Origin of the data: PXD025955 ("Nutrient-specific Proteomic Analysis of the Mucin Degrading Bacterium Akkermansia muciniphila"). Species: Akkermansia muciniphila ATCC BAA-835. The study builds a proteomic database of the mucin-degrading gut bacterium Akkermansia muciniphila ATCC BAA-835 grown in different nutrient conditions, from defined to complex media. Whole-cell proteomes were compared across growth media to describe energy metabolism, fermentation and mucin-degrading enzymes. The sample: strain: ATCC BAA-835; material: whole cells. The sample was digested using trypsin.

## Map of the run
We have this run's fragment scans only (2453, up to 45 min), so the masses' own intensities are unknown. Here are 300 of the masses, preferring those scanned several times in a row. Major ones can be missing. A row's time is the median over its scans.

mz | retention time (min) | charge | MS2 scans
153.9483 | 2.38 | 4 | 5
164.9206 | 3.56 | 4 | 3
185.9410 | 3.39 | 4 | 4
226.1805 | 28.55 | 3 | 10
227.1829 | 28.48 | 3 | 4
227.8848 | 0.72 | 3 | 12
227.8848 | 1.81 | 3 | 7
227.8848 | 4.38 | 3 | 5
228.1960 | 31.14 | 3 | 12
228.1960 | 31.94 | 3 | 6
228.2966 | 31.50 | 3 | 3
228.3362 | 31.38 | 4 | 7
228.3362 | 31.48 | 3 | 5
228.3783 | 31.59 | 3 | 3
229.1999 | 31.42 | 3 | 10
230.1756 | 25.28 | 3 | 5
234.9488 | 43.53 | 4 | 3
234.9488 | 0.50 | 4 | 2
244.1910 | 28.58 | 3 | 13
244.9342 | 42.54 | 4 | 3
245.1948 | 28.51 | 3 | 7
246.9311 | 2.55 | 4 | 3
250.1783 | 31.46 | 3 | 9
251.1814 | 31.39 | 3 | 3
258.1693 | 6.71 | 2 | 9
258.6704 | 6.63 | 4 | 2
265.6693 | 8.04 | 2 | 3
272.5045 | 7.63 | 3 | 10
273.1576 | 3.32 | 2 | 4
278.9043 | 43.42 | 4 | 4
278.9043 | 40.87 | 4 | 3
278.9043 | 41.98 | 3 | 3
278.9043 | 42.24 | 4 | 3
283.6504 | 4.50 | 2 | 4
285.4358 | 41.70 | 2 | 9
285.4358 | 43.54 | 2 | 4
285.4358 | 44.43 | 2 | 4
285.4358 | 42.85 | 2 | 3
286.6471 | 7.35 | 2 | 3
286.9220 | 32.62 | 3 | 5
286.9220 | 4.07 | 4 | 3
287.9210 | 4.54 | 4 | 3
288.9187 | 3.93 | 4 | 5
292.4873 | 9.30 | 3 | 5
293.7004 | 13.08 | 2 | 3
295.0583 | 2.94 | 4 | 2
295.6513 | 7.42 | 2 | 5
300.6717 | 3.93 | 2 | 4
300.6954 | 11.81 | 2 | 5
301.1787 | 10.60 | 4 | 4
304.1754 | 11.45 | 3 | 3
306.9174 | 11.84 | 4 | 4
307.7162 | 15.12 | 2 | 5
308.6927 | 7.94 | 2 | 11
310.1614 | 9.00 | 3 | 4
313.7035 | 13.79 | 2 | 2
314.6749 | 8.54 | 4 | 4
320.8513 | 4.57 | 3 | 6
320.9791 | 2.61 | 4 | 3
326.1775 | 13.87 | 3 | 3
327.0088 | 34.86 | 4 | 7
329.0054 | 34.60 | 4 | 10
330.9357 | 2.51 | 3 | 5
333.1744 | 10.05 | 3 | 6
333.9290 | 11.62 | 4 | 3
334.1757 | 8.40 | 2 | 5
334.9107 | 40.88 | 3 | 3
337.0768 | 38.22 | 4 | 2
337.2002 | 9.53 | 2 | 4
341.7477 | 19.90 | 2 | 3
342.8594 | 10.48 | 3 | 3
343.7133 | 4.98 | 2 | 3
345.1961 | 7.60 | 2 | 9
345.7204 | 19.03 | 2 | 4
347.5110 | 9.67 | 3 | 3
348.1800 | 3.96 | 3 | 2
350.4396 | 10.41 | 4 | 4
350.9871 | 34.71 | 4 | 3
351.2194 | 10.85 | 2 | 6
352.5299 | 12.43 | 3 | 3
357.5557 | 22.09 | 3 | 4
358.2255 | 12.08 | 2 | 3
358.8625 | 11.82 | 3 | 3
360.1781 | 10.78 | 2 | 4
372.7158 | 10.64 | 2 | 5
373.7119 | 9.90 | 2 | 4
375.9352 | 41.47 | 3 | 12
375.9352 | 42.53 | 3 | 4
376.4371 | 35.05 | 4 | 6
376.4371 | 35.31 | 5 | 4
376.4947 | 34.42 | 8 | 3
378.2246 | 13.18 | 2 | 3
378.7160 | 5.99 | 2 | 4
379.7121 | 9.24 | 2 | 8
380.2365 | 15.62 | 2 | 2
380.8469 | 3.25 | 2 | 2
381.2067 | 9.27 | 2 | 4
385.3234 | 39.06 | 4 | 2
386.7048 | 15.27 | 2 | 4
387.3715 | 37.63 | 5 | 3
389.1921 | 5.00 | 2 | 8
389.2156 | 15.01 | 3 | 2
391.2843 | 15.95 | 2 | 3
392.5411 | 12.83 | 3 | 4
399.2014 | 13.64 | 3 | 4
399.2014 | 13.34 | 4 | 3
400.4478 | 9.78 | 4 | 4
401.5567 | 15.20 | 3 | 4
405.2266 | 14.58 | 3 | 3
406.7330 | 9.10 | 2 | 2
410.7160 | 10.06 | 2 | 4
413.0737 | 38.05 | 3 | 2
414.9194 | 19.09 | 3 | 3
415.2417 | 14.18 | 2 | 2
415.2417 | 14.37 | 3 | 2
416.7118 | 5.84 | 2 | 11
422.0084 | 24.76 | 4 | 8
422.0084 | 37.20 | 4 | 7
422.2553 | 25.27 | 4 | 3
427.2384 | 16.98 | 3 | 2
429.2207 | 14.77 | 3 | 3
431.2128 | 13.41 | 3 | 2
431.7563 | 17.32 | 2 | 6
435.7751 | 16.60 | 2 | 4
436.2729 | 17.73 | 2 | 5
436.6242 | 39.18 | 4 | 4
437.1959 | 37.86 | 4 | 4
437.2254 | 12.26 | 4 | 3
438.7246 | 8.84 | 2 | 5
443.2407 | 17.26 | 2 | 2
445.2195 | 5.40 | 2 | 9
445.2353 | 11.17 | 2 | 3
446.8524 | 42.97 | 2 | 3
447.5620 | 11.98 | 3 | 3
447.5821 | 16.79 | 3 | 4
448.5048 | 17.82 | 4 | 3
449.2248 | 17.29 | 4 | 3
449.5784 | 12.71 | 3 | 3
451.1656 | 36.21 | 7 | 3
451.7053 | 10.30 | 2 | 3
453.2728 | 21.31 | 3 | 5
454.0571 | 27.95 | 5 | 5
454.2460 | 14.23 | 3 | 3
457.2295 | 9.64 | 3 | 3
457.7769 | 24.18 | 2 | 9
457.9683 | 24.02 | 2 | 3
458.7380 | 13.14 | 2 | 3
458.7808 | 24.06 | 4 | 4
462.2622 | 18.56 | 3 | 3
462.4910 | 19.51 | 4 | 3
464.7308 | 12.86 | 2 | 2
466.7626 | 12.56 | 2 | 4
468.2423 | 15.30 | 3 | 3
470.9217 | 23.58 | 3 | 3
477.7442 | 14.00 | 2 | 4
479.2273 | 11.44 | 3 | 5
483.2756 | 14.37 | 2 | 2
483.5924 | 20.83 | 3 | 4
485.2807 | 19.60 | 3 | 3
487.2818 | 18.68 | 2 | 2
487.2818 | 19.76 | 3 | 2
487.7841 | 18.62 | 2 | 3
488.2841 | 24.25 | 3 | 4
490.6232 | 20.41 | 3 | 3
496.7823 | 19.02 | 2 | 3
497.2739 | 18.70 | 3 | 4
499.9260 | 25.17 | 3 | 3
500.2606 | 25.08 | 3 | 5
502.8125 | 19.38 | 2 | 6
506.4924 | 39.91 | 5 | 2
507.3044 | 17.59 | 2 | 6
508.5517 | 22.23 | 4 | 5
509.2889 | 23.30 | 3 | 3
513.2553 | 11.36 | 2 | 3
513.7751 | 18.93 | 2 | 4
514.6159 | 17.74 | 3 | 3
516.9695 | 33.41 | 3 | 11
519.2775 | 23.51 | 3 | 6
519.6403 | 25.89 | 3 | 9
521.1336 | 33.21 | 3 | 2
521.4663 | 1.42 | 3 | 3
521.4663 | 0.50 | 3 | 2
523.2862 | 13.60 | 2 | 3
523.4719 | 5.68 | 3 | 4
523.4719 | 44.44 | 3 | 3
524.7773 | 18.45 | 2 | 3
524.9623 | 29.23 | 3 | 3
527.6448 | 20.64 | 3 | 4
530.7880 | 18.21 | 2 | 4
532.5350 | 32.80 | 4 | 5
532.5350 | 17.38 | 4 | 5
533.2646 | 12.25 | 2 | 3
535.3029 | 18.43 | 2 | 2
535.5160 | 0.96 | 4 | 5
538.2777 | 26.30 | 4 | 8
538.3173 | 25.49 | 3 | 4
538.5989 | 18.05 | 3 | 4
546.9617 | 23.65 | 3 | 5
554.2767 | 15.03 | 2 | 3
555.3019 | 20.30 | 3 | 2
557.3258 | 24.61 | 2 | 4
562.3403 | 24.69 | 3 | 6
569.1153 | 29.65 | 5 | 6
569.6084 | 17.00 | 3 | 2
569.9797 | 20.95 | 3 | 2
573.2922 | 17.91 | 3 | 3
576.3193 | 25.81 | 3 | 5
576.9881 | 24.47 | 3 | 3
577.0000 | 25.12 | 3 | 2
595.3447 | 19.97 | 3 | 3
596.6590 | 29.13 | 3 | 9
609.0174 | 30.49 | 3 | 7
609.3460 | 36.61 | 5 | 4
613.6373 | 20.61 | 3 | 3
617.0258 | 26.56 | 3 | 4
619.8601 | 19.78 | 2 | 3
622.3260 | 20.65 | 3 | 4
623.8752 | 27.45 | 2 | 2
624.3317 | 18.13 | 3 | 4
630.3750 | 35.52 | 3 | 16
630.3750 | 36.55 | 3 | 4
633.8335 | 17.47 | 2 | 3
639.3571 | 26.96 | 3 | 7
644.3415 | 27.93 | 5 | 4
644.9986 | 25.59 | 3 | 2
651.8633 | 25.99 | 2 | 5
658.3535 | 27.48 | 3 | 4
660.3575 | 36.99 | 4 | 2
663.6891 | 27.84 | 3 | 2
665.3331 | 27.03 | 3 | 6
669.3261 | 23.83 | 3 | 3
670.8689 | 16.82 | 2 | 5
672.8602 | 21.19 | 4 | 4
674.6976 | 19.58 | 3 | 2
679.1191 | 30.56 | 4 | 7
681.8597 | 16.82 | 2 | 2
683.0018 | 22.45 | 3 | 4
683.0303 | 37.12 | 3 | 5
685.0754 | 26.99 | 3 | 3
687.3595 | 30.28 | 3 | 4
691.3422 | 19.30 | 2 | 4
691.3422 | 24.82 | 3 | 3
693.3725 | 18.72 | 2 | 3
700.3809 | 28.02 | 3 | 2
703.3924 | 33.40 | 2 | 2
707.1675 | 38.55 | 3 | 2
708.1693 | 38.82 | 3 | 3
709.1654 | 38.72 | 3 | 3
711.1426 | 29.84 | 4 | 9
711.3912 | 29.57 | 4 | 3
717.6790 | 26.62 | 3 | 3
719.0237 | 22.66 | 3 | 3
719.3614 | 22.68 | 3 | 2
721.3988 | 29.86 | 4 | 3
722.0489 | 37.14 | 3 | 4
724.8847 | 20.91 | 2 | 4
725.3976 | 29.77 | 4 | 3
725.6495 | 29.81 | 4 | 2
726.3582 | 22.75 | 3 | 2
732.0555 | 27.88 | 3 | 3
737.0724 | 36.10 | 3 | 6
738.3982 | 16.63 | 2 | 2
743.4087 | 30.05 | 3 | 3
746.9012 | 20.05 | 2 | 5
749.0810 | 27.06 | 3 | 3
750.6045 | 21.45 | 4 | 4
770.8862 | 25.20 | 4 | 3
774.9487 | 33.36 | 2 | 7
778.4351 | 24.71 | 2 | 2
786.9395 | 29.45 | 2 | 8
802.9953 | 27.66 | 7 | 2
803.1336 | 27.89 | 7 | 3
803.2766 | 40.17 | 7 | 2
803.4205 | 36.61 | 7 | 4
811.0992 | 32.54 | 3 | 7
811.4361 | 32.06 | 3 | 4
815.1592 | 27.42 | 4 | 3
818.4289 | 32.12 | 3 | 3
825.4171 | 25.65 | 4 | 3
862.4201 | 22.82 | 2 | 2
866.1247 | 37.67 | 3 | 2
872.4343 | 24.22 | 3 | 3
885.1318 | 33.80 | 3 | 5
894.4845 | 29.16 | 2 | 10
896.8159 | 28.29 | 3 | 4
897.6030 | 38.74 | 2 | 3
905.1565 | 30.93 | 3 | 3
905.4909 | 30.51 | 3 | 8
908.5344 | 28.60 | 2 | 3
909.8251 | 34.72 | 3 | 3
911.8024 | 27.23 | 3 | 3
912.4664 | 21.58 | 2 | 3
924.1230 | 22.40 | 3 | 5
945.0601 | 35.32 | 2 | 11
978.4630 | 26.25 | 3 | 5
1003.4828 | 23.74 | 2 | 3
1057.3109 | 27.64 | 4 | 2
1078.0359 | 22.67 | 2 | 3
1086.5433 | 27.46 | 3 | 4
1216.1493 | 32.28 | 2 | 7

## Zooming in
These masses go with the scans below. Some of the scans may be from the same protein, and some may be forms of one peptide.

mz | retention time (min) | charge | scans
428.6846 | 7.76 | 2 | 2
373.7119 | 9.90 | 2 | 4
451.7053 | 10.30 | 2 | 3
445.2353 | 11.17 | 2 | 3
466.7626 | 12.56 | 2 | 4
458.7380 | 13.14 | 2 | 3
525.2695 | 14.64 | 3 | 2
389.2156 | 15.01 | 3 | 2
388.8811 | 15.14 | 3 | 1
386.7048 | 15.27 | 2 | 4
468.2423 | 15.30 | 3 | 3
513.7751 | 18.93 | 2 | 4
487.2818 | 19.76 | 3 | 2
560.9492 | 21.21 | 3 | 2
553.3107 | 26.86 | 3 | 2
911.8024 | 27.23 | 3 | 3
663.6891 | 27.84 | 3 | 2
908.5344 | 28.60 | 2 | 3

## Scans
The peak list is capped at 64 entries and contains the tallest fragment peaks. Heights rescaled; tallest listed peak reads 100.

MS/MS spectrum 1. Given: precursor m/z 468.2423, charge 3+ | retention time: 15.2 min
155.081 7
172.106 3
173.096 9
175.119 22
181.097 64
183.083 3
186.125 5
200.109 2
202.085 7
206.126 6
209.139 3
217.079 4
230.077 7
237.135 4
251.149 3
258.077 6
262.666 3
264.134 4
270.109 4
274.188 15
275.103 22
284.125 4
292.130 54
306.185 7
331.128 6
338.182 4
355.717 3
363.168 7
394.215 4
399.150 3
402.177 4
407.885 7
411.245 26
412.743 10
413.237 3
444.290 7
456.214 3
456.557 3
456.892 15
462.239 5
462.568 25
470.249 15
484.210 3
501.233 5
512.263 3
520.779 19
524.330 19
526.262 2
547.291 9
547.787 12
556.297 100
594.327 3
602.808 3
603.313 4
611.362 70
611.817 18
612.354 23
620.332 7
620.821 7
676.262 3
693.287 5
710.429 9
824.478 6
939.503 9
Assignments: 175.12 (y1 +R), 274.19 (y2 +V), 411.25 (y3 +H), 206.13 (y3++), 524.33 (y4 +L), 262.67 (y4++), 611.36 (y5 +S), 306.19 (y5++), 710.43 (y6 +V), 355.72 (y6++), 824.48 (y7 +N), 412.74 (y7++), 939.50 (y8 +D), 470.25 (y8++), 520.78 (y9++ +T), 556.30 (y10++ +A), 620.33 (y11++ +Q), 292.13 (b2 +YQ), 363.17 (b3 +A), 693.29 (b6 +TDN), 394.22 (y3-NH3), 594.33 (y5-NH3), 512.26 (y9-NH3++), 547.29 (y10-H2O++), 547.79 (y10-NH3++), 611.82 (y11-NH3++), 275.10 (b2-NH3), 676.26 (b6-NH3), 264.13 (a2), 462.24 (precursor-H2O+++), 462.57 (precursor-NH3+++), 209.14 (internal HV-CO), 230.08 (internal DN), 237.14 (internal HV), 251.15 (internal LH), 331.13 (internal TDN), 338.18 (internal SLH)
Call: YQATDNVSLHVR, probability 0.99

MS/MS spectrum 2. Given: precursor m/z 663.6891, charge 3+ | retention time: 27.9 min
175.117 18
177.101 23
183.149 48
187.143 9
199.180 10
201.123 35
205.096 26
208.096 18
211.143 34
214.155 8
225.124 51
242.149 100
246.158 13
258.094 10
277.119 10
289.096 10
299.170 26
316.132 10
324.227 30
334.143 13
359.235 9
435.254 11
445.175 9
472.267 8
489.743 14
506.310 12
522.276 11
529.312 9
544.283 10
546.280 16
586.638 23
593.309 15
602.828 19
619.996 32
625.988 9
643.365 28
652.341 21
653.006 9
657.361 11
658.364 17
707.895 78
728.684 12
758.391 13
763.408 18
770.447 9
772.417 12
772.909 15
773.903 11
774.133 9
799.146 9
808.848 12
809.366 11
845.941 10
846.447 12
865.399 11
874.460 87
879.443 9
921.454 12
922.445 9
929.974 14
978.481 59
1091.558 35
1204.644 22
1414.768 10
Assignments: 175.12 (y1 +R), 246.16 (y2 +A), 359.24 (y3 +L), 506.31 (y4 +F), 643.37 (y5 +H), 758.39 (y6 +D), 921.45 (y7 +Y), 978.48 (y8 +G), 489.74 (y8++), 1091.56 (y9 +L), 546.28 (y9++), 1204.64 (y10 +L), 602.83 (y10++), 1414.77 (y12 +PI), 707.90 (y12++), 772.42 (y13++ +E), 845.94 (y14++ +F), 874.46 (y15++ +G), 242.15 (b2 +LQ), 299.17 (b3 +G), 763.41 (y13-H2O++), 929.97 (y16-NH3++), 225.12 (b2-NH3), 214.16 (a2), 177.10 (internal GF-CO), 183.15 (internal PI-CO), 205.10 (internal GF), 211.14 (internal PI), 277.12 (internal FE), 324.23 (internal PIL), 846.45 (y14++ M+1)
Call: LQGFEPILLGYDHFLAR, probability 0.90

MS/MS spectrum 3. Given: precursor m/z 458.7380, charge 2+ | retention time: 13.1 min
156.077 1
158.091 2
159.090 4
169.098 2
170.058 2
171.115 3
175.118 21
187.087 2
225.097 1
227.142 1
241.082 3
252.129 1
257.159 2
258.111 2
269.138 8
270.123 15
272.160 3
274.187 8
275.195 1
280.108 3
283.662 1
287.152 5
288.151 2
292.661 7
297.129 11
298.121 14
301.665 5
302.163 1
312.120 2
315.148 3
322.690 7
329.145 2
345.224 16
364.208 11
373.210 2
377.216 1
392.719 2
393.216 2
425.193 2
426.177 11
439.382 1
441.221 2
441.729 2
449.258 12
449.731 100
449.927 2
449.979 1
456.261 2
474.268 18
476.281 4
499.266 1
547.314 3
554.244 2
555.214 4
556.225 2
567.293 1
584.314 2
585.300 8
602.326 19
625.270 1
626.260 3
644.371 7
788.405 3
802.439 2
Assignments: 175.12 (y1 +R), 274.19 (y2 +V), 345.22 (y3 +A), 474.27 (y4 +E), 602.33 (y5 +Q), 301.67 (y5++), 788.41 (y6 +W), 315.15 (b2 +QW), 158.09 (y1-NH3), 257.16 (y2-NH3), 456.26 (y4-H2O), 584.31 (y5-H2O), 585.30 (y5-NH3), 292.66 (y5-H2O++), 298.12 (b2-NH3), 425.19 (b3-H2O), 426.18 (b3-NH3), 554.24 (b4-H2O), 555.21 (b4-NH3), 625.27 (b5-H2O), 626.26 (b5-NH3), 287.15 (a2), 449.73 (precursor-H2O++), 171.12 (internal AV), 258.11 (internal QE), 329.15 (internal QEA), 159.09 (immonium W)
Call: QWQEAVR, probability 0.99

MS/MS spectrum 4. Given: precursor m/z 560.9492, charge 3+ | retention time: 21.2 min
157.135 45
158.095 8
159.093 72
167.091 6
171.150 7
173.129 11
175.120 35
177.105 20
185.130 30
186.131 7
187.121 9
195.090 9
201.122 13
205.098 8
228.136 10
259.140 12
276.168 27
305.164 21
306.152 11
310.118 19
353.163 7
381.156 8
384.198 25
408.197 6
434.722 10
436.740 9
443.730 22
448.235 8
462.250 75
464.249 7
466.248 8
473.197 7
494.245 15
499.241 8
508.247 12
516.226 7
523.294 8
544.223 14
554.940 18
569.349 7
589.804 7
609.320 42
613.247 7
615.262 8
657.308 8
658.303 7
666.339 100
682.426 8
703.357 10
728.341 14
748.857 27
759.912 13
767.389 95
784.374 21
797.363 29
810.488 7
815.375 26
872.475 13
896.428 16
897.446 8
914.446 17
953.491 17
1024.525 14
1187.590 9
Assignments: 175.12 (y1 +R), 276.17 (y2 +T), 462.25 (y3 +W), 609.32 (y4 +F), 305.16 (y4++), 666.34 (y5 +G), 767.39 (y6 +T), 384.20 (y6++), 953.49 (y8 +SV), 1024.53 (y9 +A), 1187.59 (y10 +Y), 748.86 (y13++ +DGH), 784.37 (y14++ +A), 185.13 (b2 +LA), 494.25 (b5 +DGH), 657.31 (b6 +Y), 728.34 (b7 +A), 815.38 (b8 +S), 408.20 (b8++), 914.45 (b9 +V), 508.25 (b10++ +T), 158.10 (y1-NH3), 259.14 (y2-NH3), 797.36 (b8-H2O), 896.43 (b9-H2O), 499.24 (b10-H2O++), 157.14 (a2), 554.94 (precursor-H2O+++), 177.11 (internal GF-CO), 195.09 (internal GH), 205.10 (internal GF), 310.12 (internal DGH), 381.16 (internal ADGH), 159.09 (immonium W), 186.13 (b2 M+1)
Call: LADGHYASVTGFWTR, probability 0.90

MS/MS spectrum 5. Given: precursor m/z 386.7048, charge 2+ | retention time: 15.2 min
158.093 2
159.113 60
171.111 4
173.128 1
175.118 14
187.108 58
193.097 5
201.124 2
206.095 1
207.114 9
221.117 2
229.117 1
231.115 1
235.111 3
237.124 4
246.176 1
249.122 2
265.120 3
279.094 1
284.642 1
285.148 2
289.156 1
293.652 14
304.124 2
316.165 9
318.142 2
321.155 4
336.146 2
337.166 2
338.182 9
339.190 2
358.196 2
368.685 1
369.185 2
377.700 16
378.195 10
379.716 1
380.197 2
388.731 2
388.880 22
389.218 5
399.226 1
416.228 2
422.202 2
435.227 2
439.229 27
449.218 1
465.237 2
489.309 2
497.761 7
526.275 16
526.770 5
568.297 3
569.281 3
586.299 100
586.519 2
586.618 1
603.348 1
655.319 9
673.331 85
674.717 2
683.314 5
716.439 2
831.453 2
Assignments: no assignments
Call: unassigned

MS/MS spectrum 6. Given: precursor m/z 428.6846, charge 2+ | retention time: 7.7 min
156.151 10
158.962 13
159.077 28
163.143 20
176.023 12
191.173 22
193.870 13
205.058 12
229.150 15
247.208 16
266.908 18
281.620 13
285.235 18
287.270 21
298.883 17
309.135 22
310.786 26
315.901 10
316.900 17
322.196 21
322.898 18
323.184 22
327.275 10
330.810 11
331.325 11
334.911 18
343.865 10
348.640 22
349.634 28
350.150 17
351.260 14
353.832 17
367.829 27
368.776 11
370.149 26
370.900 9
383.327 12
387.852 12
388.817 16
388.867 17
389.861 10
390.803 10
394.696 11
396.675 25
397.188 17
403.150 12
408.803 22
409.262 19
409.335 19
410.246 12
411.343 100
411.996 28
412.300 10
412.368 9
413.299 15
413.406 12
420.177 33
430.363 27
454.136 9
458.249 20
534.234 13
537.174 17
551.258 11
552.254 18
Assignments: 551.26 (y4), 159.08 (b2 +TG), 534.23 (y4-NH3), 420.18 (precursor-NH3++)
Call: TGM[+15.9949]NDFR, probability 0.85

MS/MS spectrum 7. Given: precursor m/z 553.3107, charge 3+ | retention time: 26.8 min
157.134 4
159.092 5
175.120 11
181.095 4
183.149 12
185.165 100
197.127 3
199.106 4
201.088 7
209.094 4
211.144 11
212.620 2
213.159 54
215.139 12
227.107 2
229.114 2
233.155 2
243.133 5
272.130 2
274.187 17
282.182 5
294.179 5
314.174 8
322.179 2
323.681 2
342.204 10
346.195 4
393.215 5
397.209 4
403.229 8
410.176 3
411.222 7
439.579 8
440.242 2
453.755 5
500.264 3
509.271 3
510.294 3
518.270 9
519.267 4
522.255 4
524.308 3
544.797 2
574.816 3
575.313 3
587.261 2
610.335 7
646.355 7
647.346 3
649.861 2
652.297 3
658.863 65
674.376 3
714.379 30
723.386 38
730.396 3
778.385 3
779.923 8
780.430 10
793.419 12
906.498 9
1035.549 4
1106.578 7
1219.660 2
Assignments: 175.12 (y1 +R), 274.19 (y2 +V), 403.23 (y3 +E), 646.36 (y5 +KD), 323.68 (y5++), 793.42 (y6 +F), 397.21 (y6++), 906.50 (y7 +L), 453.76 (y7++), 1035.55 (y8 +E), 518.27 (y8++), 1106.58 (y9 +A), 1219.66 (y10 +L), 610.34 (y10++), 658.86 (y11++ +P), 439.58 (y11+++), 723.39 (y12++ +E), 779.92 (y13++ +L), 213.16 (b2 +VL), 342.20 (b3 +E), 509.27 (y8-H2O++), 544.80 (y9-H2O++), 649.86 (y11-H2O++), 714.38 (y12-H2O++), 185.17 (a2), 183.15 (internal PL-CO), 201.09 (internal AE), 211.14 (internal PL), 215.14 (internal LE-CO), 243.13 (internal LE), 282.18 (internal PLA), 411.22 (internal EPLA), 524.31 (internal PLAEL), 780.43 (y13++ M+1)
Call: VLEPLAELFKDEVR, probability 0.99

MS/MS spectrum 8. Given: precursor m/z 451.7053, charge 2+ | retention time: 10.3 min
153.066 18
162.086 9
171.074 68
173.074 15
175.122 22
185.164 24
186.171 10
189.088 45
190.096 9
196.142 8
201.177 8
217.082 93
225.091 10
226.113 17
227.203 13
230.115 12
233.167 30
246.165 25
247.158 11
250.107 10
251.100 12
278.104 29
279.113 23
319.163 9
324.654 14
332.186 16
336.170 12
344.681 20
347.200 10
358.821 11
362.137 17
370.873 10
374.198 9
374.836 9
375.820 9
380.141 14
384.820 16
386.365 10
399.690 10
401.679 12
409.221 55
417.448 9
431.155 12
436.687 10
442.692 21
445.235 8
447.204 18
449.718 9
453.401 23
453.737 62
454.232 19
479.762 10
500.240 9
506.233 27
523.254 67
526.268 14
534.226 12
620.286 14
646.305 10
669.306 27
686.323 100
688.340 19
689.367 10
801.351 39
Assignments: 175.12 (y1 +R), 409.22 (y3 +YA), 523.25 (y4 +N), 686.32 (y5 +Y), 801.35 (y6 +D), 217.08 (b2 +TD), 380.14 (b3 +Y), 506.23 (y4-NH3), 669.31 (y5-NH3), 362.14 (b3-H2O), 189.09 (a2), 442.69 (precursor-H2O++)
Call: TDYNYAR, probability 0.95

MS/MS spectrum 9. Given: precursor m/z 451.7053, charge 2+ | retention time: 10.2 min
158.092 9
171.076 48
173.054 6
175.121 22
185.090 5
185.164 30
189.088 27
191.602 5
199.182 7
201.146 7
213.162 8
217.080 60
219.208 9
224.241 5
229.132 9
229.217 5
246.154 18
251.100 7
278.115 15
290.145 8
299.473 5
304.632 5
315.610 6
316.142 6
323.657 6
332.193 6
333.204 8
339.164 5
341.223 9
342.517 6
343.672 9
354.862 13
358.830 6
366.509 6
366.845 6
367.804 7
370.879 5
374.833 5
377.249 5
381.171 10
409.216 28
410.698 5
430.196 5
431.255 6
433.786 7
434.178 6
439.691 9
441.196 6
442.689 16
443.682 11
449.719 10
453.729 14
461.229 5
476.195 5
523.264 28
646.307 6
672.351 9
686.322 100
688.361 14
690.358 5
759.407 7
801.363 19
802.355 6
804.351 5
The same precursor as scan 8 and at about the same time. Shared peaks include that scan's b2, y1, y3, y4, y5 and y6.
Assignments: 175.12 (y1 +R), 246.15 (y2 +A), 409.22 (y3 +Y), 523.26 (y4 +N), 686.32 (y5 +Y), 343.67 (y5++), 801.36 (y6 +D), 217.08 (b2 +TD), 158.09 (y1-NH3), 229.13 (y2-NH3), 189.09 (a2), 278.12 (internal YN)
Call: TDYNYAR, probability 0.99

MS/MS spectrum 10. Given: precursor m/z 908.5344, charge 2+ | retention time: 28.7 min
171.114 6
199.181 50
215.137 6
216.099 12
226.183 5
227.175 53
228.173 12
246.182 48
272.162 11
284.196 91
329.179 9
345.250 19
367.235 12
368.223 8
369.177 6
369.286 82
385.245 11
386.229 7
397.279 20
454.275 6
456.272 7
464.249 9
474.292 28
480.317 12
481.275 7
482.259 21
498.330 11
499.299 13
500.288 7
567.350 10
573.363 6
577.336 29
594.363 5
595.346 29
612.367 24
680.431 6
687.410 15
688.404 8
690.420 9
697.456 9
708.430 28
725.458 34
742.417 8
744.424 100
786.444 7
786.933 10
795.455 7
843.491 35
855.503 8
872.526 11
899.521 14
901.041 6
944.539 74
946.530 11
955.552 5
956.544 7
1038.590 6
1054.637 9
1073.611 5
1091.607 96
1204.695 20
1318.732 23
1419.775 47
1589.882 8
Assignments: 246.18 (y2 +VK), 345.25 (y3 +V), 474.29 (y4 +E), 573.36 (y5 +V), 687.41 (y6 +N), 744.42 (y7 +G), 843.49 (y8 +V), 944.54 (y9 +T), 1091.61 (y10 +F), 1204.70 (y11 +L), 1318.73 (y12 +N), 1419.78 (y13 +T), 1589.88 (y15 +GI), 795.46 (y15++), 227.18 (b2 +LL), 284.20 (b3 +G), 397.28 (b4 +I), 498.33 (b5 +T), 612.37 (b6 +N), 725.46 (b7 +L), 872.53 (b8 +F), 1073.61 (y10-H2O), 786.44 (y15-H2O++), 786.93 (y15-NH3++), 480.32 (b5-H2O), 594.36 (b6-H2O), 595.35 (b6-NH3), 708.43 (b7-NH3), 855.50 (b8-NH3), 955.55 (b9-H2O), 956.54 (b9-NH3), 1054.64 (b10-H2O), 199.18 (a2), 369.29 (a4), 697.46 (a7), 899.52 (precursor-H2O++), 171.11 (internal LG), 215.14 (internal IT), 216.10 (internal TN), 272.16 (internal GIT), 329.18 (internal ITN), 385.25 (internal LGIT)
Call: LLGITNLFTVGNVEVVK, probability 0.99

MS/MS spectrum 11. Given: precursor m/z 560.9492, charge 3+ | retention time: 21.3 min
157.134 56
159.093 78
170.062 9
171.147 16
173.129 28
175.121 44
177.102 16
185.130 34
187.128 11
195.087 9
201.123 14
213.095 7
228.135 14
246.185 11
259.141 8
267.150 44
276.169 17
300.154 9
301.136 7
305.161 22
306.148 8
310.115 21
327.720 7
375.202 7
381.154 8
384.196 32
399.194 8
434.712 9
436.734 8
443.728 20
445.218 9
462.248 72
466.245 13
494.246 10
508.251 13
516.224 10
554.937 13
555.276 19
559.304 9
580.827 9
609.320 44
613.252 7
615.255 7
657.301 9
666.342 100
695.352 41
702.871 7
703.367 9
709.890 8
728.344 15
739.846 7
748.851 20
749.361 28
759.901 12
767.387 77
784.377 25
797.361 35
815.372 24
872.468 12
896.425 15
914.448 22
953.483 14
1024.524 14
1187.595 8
Same precursor as scan 4 and at about the same time. Shared peaks include scan 4's y5, y6, y6++, y8, y9, y10, y13++ and y14++.
Assignments: 175.12 (y1 +R), 276.17 (y2 +T), 462.25 (y3 +W), 609.32 (y4 +F), 305.16 (y4++), 666.34 (y5 +G), 767.39 (y6 +T), 384.20 (y6++), 953.48 (y8 +SV), 1024.52 (y9 +A), 1187.60 (y10 +Y), 748.85 (y13++ +DGH), 784.38 (y14++ +A), 185.13 (b2 +LA), 300.15 (b3 +D), 494.25 (b5 +GH), 657.30 (b6 +Y), 728.34 (b7 +A), 815.37 (b8 +S), 914.45 (b9 +V), 508.25 (b10++ +T), 259.14 (y2-NH3), 445.22 (y3-NH3), 749.36 (y6-H2O), 739.85 (y13-H2O++), 797.36 (b8-H2O), 896.43 (b9-H2O), 157.13 (a2), 466.25 (a5), 554.94 (precursor-H2O+++), 555.28 (precursor-NH3+++), 173.13 (internal VT-CO), 195.09 (internal GH), 201.12 (internal VT), 306.15 (internal TGF), 310.12 (internal DGH), 381.15 (internal ADGH), 159.09 (immonium W)
Call: LADGHYASVTGFWTR, probability 0.90

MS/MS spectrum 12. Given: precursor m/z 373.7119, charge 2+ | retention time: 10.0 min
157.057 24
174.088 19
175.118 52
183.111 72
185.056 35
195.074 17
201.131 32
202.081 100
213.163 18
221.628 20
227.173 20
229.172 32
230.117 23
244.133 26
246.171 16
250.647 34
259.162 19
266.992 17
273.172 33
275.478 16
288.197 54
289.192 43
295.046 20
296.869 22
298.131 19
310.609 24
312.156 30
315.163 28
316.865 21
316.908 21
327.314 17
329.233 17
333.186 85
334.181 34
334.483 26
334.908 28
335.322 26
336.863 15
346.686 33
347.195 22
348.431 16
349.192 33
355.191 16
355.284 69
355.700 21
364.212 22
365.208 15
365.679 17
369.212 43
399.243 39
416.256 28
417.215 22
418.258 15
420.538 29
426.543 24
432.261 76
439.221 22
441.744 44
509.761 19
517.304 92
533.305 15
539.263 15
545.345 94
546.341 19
Assignments: 175.12 (y1 +R), 333.19 (y3 +TG), 432.26 (y4 +V), 545.35 (y5 +L), 273.17 (y5++), 202.08 (b2 +SN), 315.16 (b3 +L), 185.06 (b2-NH3), 174.09 (a2)
Call: SNLVTGR, probability 0.80

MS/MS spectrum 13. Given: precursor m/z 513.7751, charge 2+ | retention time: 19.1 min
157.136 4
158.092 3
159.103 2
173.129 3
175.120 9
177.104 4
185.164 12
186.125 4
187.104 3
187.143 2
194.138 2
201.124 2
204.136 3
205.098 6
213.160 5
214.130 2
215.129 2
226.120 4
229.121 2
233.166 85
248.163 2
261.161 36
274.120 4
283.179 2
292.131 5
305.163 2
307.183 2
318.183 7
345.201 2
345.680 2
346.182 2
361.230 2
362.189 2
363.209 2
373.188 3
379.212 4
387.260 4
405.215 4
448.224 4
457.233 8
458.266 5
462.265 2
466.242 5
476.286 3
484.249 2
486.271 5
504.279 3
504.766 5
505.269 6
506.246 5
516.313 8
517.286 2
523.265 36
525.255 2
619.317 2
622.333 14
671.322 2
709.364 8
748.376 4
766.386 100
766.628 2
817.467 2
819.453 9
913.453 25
Assignments: 175.12 (y1 +R), 379.21 (y3 +GF), 466.24 (y4 +S), 523.27 (y5 +G), 622.33 (y6 +V), 709.36 (y7 +S), 766.39 (y8 +G), 913.45 (y9 +F), 457.23 (y9++), 261.16 (b2 +IF), 318.18 (b3 +G), 405.22 (b4 +S), 504.28 (b5 +V), 158.09 (y1-NH3), 305.16 (y2-NH3), 346.18 (y7-H2O++), 748.38 (y8-H2O), 486.27 (b5-H2O), 233.17 (a2), 476.29 (a5), 504.77 (precursor-H2O++), 177.10 (internal FG-CO), 205.10 (internal FG), 274.12 (internal FGS-H2O), 292.13 (internal FGS), 505.27 (precursor-H2O++ M+1)
Call: IFGSVGSGFR, probability 0.99

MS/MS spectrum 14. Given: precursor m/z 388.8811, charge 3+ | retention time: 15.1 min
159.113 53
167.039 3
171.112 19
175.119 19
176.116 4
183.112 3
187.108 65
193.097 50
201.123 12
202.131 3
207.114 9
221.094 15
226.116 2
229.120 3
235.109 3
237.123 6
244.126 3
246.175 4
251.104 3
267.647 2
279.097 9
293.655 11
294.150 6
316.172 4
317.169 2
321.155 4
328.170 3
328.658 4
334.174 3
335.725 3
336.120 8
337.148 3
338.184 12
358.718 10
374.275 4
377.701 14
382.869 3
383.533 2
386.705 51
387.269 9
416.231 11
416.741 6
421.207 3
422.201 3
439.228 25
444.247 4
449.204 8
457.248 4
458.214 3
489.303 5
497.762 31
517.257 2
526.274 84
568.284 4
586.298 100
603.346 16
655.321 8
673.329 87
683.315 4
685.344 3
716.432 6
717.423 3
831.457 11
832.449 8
Assignments: 374.28 (y3 +KVK), 489.30 (y4 +D), 603.35 (y5 +N), 716.43 (y6 +I), 358.72 (y6++), 831.46 (y7 +D), 416.23 (y7++), 497.76 (y8++ +Y), 526.27 (y9++ +G), 171.11 (b2 +LG), 334.17 (b3 +Y), 449.20 (b4 +D), 421.21 (a4), 336.12 (internal GYD)
Call: LGYDINDKVK, probability 0.99

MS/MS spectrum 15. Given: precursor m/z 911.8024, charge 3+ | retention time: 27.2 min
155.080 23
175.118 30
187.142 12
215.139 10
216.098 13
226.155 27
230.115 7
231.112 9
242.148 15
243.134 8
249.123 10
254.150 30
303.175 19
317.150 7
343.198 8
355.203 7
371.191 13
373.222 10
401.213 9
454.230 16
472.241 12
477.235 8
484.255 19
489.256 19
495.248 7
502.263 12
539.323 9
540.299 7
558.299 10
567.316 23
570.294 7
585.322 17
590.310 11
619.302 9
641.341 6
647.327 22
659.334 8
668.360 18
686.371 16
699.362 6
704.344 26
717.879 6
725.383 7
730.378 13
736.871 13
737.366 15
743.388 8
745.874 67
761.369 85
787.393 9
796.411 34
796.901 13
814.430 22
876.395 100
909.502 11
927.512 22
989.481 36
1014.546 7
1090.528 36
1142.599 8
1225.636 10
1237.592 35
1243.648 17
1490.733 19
Assignments: 175.12 (y1 +R), 303.18 (y2 +Q), 489.26 (y3 +W), 590.31 (y4 +T), 647.33 (y5 +G), 704.34 (y6 +G), 761.37 (y7 +G), 876.40 (y8 +D), 989.48 (y9 +L), 495.25 (y9++), 1090.53 (y10 +T), 1237.59 (y11 +F), 619.30 (y11++), 1490.73 (y14 +PGV), 745.87 (y14++), 242.15 (b3 +AGI), 371.19 (b4 +E), 472.24 (b5 +T), 585.32 (b6 +L), 686.37 (b7 +T), 743.39 (b8 +G), 814.43 (b9 +A), 927.51 (b10 +L), 1014.55 (b11 +S), 1142.60 (b12 +Q), 1243.65 (b13 +T), 736.87 (y14-H2O++), 737.37 (y14-NH3++), 787.39 (y15-H2O++), 454.23 (b5-H2O), 567.32 (b6-H2O), 668.36 (b7-H2O), 725.38 (b8-H2O), 909.50 (b10-H2O), 1225.64 (b13-H2O), 343.20 (a4), 155.08 (internal PG), 187.14 (internal TL-CO), 215.14 (internal TL), 216.10 (internal SQ), 230.12 (internal QT), 231.11 (internal FT-H2O), 243.13 (internal IE), 249.12 (internal FT), 254.15 (internal PGV), 477.24 (internal FTLD), 502.26 (internal PGVFT)
Call: AGIETLTGALSQTPGVFTLDGGGTWQR, probability 0.99

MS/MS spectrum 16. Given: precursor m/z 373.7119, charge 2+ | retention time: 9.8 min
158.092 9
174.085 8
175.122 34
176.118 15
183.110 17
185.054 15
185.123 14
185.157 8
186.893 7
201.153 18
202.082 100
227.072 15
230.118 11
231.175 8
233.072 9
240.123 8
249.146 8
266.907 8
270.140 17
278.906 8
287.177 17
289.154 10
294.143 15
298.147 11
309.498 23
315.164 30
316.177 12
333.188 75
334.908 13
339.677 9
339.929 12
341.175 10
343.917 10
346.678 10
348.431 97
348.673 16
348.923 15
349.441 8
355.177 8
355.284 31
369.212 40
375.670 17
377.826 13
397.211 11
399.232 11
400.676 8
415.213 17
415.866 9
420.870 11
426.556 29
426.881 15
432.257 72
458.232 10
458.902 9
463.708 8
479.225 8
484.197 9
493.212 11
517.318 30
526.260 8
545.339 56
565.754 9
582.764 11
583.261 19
Assignments: 175.12 (y1 +R), 333.19 (y3 +TG), 432.26 (y4 +V), 545.34 (y5 +L), 202.08 (b2 +SN), 315.16 (b3 +L), 158.09 (y1-NH3), 185.05 (b2-NH3), 397.21 (b4-NH3), 174.09 (a2)
Call: SNLVTGR, probability 0.75

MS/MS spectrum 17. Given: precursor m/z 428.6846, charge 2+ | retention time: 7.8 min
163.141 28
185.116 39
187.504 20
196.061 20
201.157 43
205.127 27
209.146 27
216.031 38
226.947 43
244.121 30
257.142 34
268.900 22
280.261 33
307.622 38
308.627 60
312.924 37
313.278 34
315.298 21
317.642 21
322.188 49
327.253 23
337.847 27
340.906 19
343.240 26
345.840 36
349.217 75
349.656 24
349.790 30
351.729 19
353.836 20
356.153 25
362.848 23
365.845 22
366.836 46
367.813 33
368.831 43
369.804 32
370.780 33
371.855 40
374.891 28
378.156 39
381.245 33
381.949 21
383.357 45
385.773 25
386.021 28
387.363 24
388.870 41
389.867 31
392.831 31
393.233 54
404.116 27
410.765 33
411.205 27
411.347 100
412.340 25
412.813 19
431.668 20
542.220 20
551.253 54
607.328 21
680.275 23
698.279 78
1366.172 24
Assignments: 322.19 (y2 +FR), 551.25 (y4 +ND), 698.28 (y5 +M[+15.9949]), 349.66 (y5++), 378.16 (y6++ +G), 680.28 (y5-H2O), 356.15 (b4-CH4SO)
Call: TGM[+15.9949]NDFR, probability 0.90

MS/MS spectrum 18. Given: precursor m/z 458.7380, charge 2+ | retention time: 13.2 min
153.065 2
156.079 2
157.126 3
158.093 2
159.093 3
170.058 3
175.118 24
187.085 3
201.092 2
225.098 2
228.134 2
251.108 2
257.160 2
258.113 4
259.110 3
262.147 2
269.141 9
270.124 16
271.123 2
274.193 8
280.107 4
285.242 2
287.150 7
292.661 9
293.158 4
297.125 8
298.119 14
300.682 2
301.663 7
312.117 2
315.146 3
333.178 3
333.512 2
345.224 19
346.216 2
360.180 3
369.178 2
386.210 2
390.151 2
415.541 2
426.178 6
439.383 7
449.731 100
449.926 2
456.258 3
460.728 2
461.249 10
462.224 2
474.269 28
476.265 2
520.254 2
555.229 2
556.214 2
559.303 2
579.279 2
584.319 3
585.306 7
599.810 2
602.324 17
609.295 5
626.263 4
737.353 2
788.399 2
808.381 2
Same precursor as scan 3 and at about the same time. The peaks in common include scan 3's b2, y1, y3, y4, y5, y5++ and y6.
Assignments: 175.12 (y1 +R), 345.22 (y3 +AV), 474.27 (y4 +E), 602.32 (y5 +Q), 301.66 (y5++), 788.40 (y6 +W), 315.15 (b2 +QW), 158.09 (y1-NH3), 257.16 (y2-NH3), 456.26 (y4-H2O), 584.32 (y5-H2O), 585.31 (y5-NH3), 292.66 (y5-H2O++), 293.16 (y5-NH3++), 298.12 (b2-NH3), 426.18 (b3-NH3), 555.23 (b4-NH3), 626.26 (b5-NH3), 287.15 (a2), 449.73 (precursor-H2O++), 159.09 (immonium W)
Call: QWQEAVR, probability 0.95

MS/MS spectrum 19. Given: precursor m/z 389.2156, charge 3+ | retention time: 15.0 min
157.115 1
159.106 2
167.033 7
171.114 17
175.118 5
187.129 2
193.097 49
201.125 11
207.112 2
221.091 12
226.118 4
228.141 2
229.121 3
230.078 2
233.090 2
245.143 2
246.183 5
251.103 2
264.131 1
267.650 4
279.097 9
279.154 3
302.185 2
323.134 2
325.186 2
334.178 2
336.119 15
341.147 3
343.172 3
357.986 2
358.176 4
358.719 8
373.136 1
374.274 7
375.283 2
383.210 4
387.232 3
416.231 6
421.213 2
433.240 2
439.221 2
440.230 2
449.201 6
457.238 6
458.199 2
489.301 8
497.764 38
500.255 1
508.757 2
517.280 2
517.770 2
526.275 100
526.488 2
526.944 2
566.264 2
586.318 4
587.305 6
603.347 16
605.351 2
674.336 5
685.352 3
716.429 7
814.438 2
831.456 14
Assignments: 246.18 (y2 +VK), 374.27 (y3 +K), 489.30 (y4 +D), 603.35 (y5 +N), 716.43 (y6 +I), 358.72 (y6++), 831.46 (y7 +D), 416.23 (y7++), 497.76 (y8++ +Y), 526.28 (y9++ +G), 171.11 (b2 +LG), 334.18 (b3 +Y), 449.20 (b4 +D), 586.32 (y5-NH3), 814.44 (y7-NH3), 383.21 (precursor-NH3+++), 193.10 (internal GY-CO), 221.09 (internal GY), 230.08 (internal ND), 251.10 (internal YD-CO), 279.10 (internal YD), 336.12 (internal GYD), 457.24 (internal NDKV)
Call: LGYDINDKVK picked at isotope +1, probability 0.99

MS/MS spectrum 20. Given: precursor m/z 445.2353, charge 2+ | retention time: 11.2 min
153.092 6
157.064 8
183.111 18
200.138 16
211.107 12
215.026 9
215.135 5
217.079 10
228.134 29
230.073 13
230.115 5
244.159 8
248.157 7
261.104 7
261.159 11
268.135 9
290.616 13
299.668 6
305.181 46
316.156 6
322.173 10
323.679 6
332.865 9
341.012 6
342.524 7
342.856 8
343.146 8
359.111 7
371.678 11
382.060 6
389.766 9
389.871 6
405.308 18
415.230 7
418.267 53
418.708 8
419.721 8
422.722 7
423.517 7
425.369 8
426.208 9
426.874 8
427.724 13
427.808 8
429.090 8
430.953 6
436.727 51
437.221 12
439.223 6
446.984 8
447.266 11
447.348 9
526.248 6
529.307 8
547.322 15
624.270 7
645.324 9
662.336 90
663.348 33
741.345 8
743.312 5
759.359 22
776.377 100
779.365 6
Assignments: 248.16 (y2 +TK), 305.18 (y3 +G), 418.27 (y4 +I), 662.34 (y6 +DE), 776.38 (y7 +N), 228.13 (b2 +IN), 211.11 (b2-NH3), 200.14 (a2)
Call: INDEIGTK, probability 0.98

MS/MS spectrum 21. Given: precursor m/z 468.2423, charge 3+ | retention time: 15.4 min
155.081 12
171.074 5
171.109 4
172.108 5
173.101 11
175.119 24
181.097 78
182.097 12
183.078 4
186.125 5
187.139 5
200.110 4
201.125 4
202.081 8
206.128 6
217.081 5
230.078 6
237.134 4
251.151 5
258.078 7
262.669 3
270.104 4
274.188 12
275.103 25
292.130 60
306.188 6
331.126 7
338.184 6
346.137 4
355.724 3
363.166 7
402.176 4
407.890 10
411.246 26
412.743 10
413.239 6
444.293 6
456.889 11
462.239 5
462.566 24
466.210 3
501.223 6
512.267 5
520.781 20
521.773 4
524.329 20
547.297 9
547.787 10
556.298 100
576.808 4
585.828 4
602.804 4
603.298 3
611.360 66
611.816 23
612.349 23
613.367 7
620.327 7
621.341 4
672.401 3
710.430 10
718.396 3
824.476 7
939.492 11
Same precursor as scan 1 and at about the same time. The peaks in common include scan 1's y6, y6++, y7, y7++, y8, y9++, y10++ and y11++.
Assignments: 175.12 (y1 +R), 274.19 (y2 +V), 411.25 (y3 +H), 206.13 (y3++), 524.33 (y4 +L), 262.67 (y4++), 611.36 (y5 +S), 306.19 (y5++), 710.43 (y6 +V), 355.72 (y6++), 824.48 (y7 +N), 412.74 (y7++), 939.49 (y8 +D), 520.78 (y9++ +T), 556.30 (y10++ +A), 620.33 (y11++ +Q), 292.13 (b2 +YQ), 363.17 (b3 +A), 512.27 (y9-NH3++), 547.30 (y10-H2O++), 547.79 (y10-NH3++), 611.82 (y11-NH3++), 275.10 (b2-NH3), 346.14 (b3-NH3), 462.24 (precursor-H2O+++), 462.57 (precursor-NH3+++), 201.13 (internal SL), 202.08 (internal DN-CO), 217.08 (internal TD), 230.08 (internal DN), 237.13 (internal HV), 251.15 (internal LH), 331.13 (internal TDN), 338.18 (internal SLH)
Call: YQATDNVSLHVR, probability 0.99

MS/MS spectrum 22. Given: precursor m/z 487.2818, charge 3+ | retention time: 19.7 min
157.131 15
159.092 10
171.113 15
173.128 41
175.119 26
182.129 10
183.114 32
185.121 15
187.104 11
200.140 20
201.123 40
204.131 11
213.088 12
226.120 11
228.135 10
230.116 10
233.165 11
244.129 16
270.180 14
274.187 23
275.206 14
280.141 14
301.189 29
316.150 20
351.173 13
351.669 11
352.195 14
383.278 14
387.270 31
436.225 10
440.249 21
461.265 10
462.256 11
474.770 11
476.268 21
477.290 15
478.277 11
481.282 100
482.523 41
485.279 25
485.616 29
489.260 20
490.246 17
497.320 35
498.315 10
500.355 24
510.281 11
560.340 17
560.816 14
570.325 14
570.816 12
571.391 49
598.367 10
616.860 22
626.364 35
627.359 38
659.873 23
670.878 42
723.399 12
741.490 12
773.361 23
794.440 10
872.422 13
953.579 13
Assignments: 175.12 (y1 +R), 274.19 (y2 +V), 387.27 (y3 +I), 500.36 (y4 +L), 571.39 (y5 +A), 741.49 (y7 +AV), 953.58 (y9 +PD), 477.29 (y9++), 616.86 (y12++ +AAH), 228.14 (b2 +QV), 352.20 (b4-H2O), 489.26 (b5-H2O), 490.25 (b5-NH3), 351.17 (b7-H2O++), 351.67 (b7-NH3++), 773.36 (b8-NH3), 872.42 (b9-NH3), 436.23 (b9-H2O++), 200.14 (a2), 481.28 (precursor-H2O+++), 280.14 (internal AAH)
Call: QVAAHPDAVALIVR, probability 0.90

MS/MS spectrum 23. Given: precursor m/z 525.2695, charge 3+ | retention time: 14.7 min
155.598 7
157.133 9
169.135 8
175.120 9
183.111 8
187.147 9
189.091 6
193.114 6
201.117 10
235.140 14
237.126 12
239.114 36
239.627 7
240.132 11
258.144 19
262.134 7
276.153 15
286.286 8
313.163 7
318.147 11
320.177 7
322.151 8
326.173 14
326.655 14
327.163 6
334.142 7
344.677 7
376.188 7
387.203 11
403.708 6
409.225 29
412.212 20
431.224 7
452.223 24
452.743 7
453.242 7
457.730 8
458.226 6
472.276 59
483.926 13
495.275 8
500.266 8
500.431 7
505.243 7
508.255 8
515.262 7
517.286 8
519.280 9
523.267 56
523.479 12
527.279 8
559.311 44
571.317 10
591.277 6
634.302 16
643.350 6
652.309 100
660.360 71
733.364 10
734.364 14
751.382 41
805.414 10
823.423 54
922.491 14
Assignments: 276.15 (y2 +EK), 472.28 (y4 +PV), 559.31 (y5 +S), 660.36 (y6 +T), 823.42 (y7 +Y), 412.21 (y7++), 922.49 (y8 +V), 239.11 (b2 +HT), 452.22 (b4 +VN), 523.27 (b5 +A), 262.13 (b5++), 652.31 (b6 +E), 326.66 (b6++), 751.38 (b7 +V), 376.19 (b7++), 457.73 (b8++ +Y), 508.26 (b9++ +T), 258.14 (y2-H2O), 805.41 (y7-H2O), 403.71 (y7-NH3++), 452.74 (y8-H2O++), 453.24 (y8-NH3++), 320.18 (b3-H2O), 505.24 (b5-H2O), 634.30 (b6-H2O), 318.15 (b6-NH3++), 733.36 (b7-H2O), 591.28 (b11-H2O++), 326.17 (internal PVE)
Call: HTVNAEVYTSPVEK, probability 0.99

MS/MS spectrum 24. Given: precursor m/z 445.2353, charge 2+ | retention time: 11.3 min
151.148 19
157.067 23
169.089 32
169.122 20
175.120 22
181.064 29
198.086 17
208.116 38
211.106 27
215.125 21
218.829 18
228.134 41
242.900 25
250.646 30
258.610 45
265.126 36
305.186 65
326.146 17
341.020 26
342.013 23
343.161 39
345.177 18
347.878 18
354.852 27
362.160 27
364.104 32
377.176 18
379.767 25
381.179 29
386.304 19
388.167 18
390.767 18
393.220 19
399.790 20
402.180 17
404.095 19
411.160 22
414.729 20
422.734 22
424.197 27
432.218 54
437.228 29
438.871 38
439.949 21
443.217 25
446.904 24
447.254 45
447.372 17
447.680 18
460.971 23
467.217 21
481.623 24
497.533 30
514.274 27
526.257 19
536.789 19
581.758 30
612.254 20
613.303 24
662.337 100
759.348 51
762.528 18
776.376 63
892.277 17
The same precursor as scan 20 and at about the same time. Recurring here: scan 20's b2, y3, y6 and y7.
Assignments: 305.19 (y3 +GTK), 662.34 (y6 +DEI), 776.38 (y7 +N), 228.13 (b2 +IN), 343.16 (b3 +D), 759.35 (y7-NH3), 211.11 (b2-NH3)
Call: INDEIGTK, probability 0.90

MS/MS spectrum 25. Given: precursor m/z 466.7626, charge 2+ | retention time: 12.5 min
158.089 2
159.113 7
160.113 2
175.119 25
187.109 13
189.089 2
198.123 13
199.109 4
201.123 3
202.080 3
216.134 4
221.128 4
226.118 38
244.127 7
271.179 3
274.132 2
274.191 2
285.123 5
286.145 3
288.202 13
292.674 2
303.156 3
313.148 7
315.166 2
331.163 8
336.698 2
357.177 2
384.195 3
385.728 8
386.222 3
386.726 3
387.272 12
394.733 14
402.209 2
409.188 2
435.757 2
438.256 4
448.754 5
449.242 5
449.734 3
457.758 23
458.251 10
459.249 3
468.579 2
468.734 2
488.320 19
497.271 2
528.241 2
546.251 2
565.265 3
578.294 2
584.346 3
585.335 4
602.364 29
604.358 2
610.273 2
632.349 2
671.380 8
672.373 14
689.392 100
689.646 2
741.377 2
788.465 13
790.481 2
Assignments: 175.12 (y1 +R), 288.20 (y2 +I), 387.27 (y3 +V), 488.32 (y4 +T), 602.36 (y5 +N), 689.39 (y6 +S), 788.47 (y7 +V), 394.73 (y7++), 438.26 (y8++ +S), 244.13 (b3 +GSV), 331.16 (b4 +S), 546.25 (b6 +NT), 158.09 (y1-NH3), 271.18 (y2-NH3), 584.35 (y5-H2O), 585.34 (y5-NH3), 292.67 (y5-H2O++), 671.38 (y6-H2O), 672.37 (y6-NH3), 385.73 (y7-H2O++), 386.22 (y7-NH3++), 226.12 (b3-H2O), 313.15 (b4-H2O), 528.24 (b6-H2O), 741.38 (b8-NH3), 216.13 (a3), 457.76 (precursor-H2O++), 458.25 (precursor-NH3++), 159.11 (internal SV-CO), 187.11 (internal SV), 201.12 (internal TV), 315.17 (internal NTV)
Call: GSVSNTVIR, probability 0.99

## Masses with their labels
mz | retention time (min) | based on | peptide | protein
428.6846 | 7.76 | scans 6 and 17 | TGM[+15.9949]NDFR | TonB-dependent receptor (B2UM58)
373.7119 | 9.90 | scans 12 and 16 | SNLVTGR (uncertain) | TonB-dependent receptor (B2UM58), if the peptide is right
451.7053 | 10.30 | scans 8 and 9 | TDYNYAR | TonB-dependent receptor (B2UM58)
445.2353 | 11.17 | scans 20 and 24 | INDEIGTK | TonB-dependent receptor (B2UM58)
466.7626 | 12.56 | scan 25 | GSVSNTVIR | TonB-dependent receptor (B2UM58)
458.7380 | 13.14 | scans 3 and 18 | QWQEAVR | TonB-dependent receptor (B2UM58)
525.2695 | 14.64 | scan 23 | HTVNAEVYTSPVEK | TonB-dependent receptor (B2UM58)
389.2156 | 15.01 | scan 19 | LGYDINDKVK picked at isotope +1 | TonB-dependent receptor (B2UM58)
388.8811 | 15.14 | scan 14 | LGYDINDKVK | TonB-dependent receptor (B2UM58)
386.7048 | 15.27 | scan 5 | unassigned | -
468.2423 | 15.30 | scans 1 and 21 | YQATDNVSLHVR | TonB-dependent receptor (B2UM58)
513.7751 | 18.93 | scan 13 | IFGSVGSGFR | TonB-dependent receptor (B2UM58)
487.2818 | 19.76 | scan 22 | QVAAHPDAVALIVR | D-3-phosphoglycerate dehydrogenase (B2UQ07)
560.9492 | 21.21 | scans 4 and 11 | LADGHYASVTGFWTR | TonB-dependent receptor (B2UM58)
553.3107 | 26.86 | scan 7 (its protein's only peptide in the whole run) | VLEPLAELFKDEVR | GMP synthase (glutamine-hydrolyzing) (B2UQ39) (rests on one peptide)
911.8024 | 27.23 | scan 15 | AGIETLTGALSQTPGVFTLDGGGTWQR | TonB-dependent receptor (B2UM58)
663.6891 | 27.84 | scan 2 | LQGFEPILLGYDHFLAR | D-3-phosphoglycerate dehydrogenase (B2UQ07)
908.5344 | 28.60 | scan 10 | LLGITNLFTVGNVEVVK | TonB-dependent receptor (B2UM58)

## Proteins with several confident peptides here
- Scans 1, 3, 4, 6, 8, 9, 10, 11, 13, 14, 15, 17, 18, 19, 20, 21, 23, 24 and 25: 12 peptides of TonB-dependent receptor (Amuc_1684, B2UM58). These scans cover residues 79-114, 141-157, 237-260, 442-451, 487-509, 576-589, 603-609 and 622-633 of its 668 residues. Scans 12 and 16 may belong here too.
- Scans 2 and 22: 2 peptides of D-3-phosphoglycerate dehydrogenase (Amuc_0705, B2UQ07). These scans cover residues 36-49 and 158-174 of its 523 residues.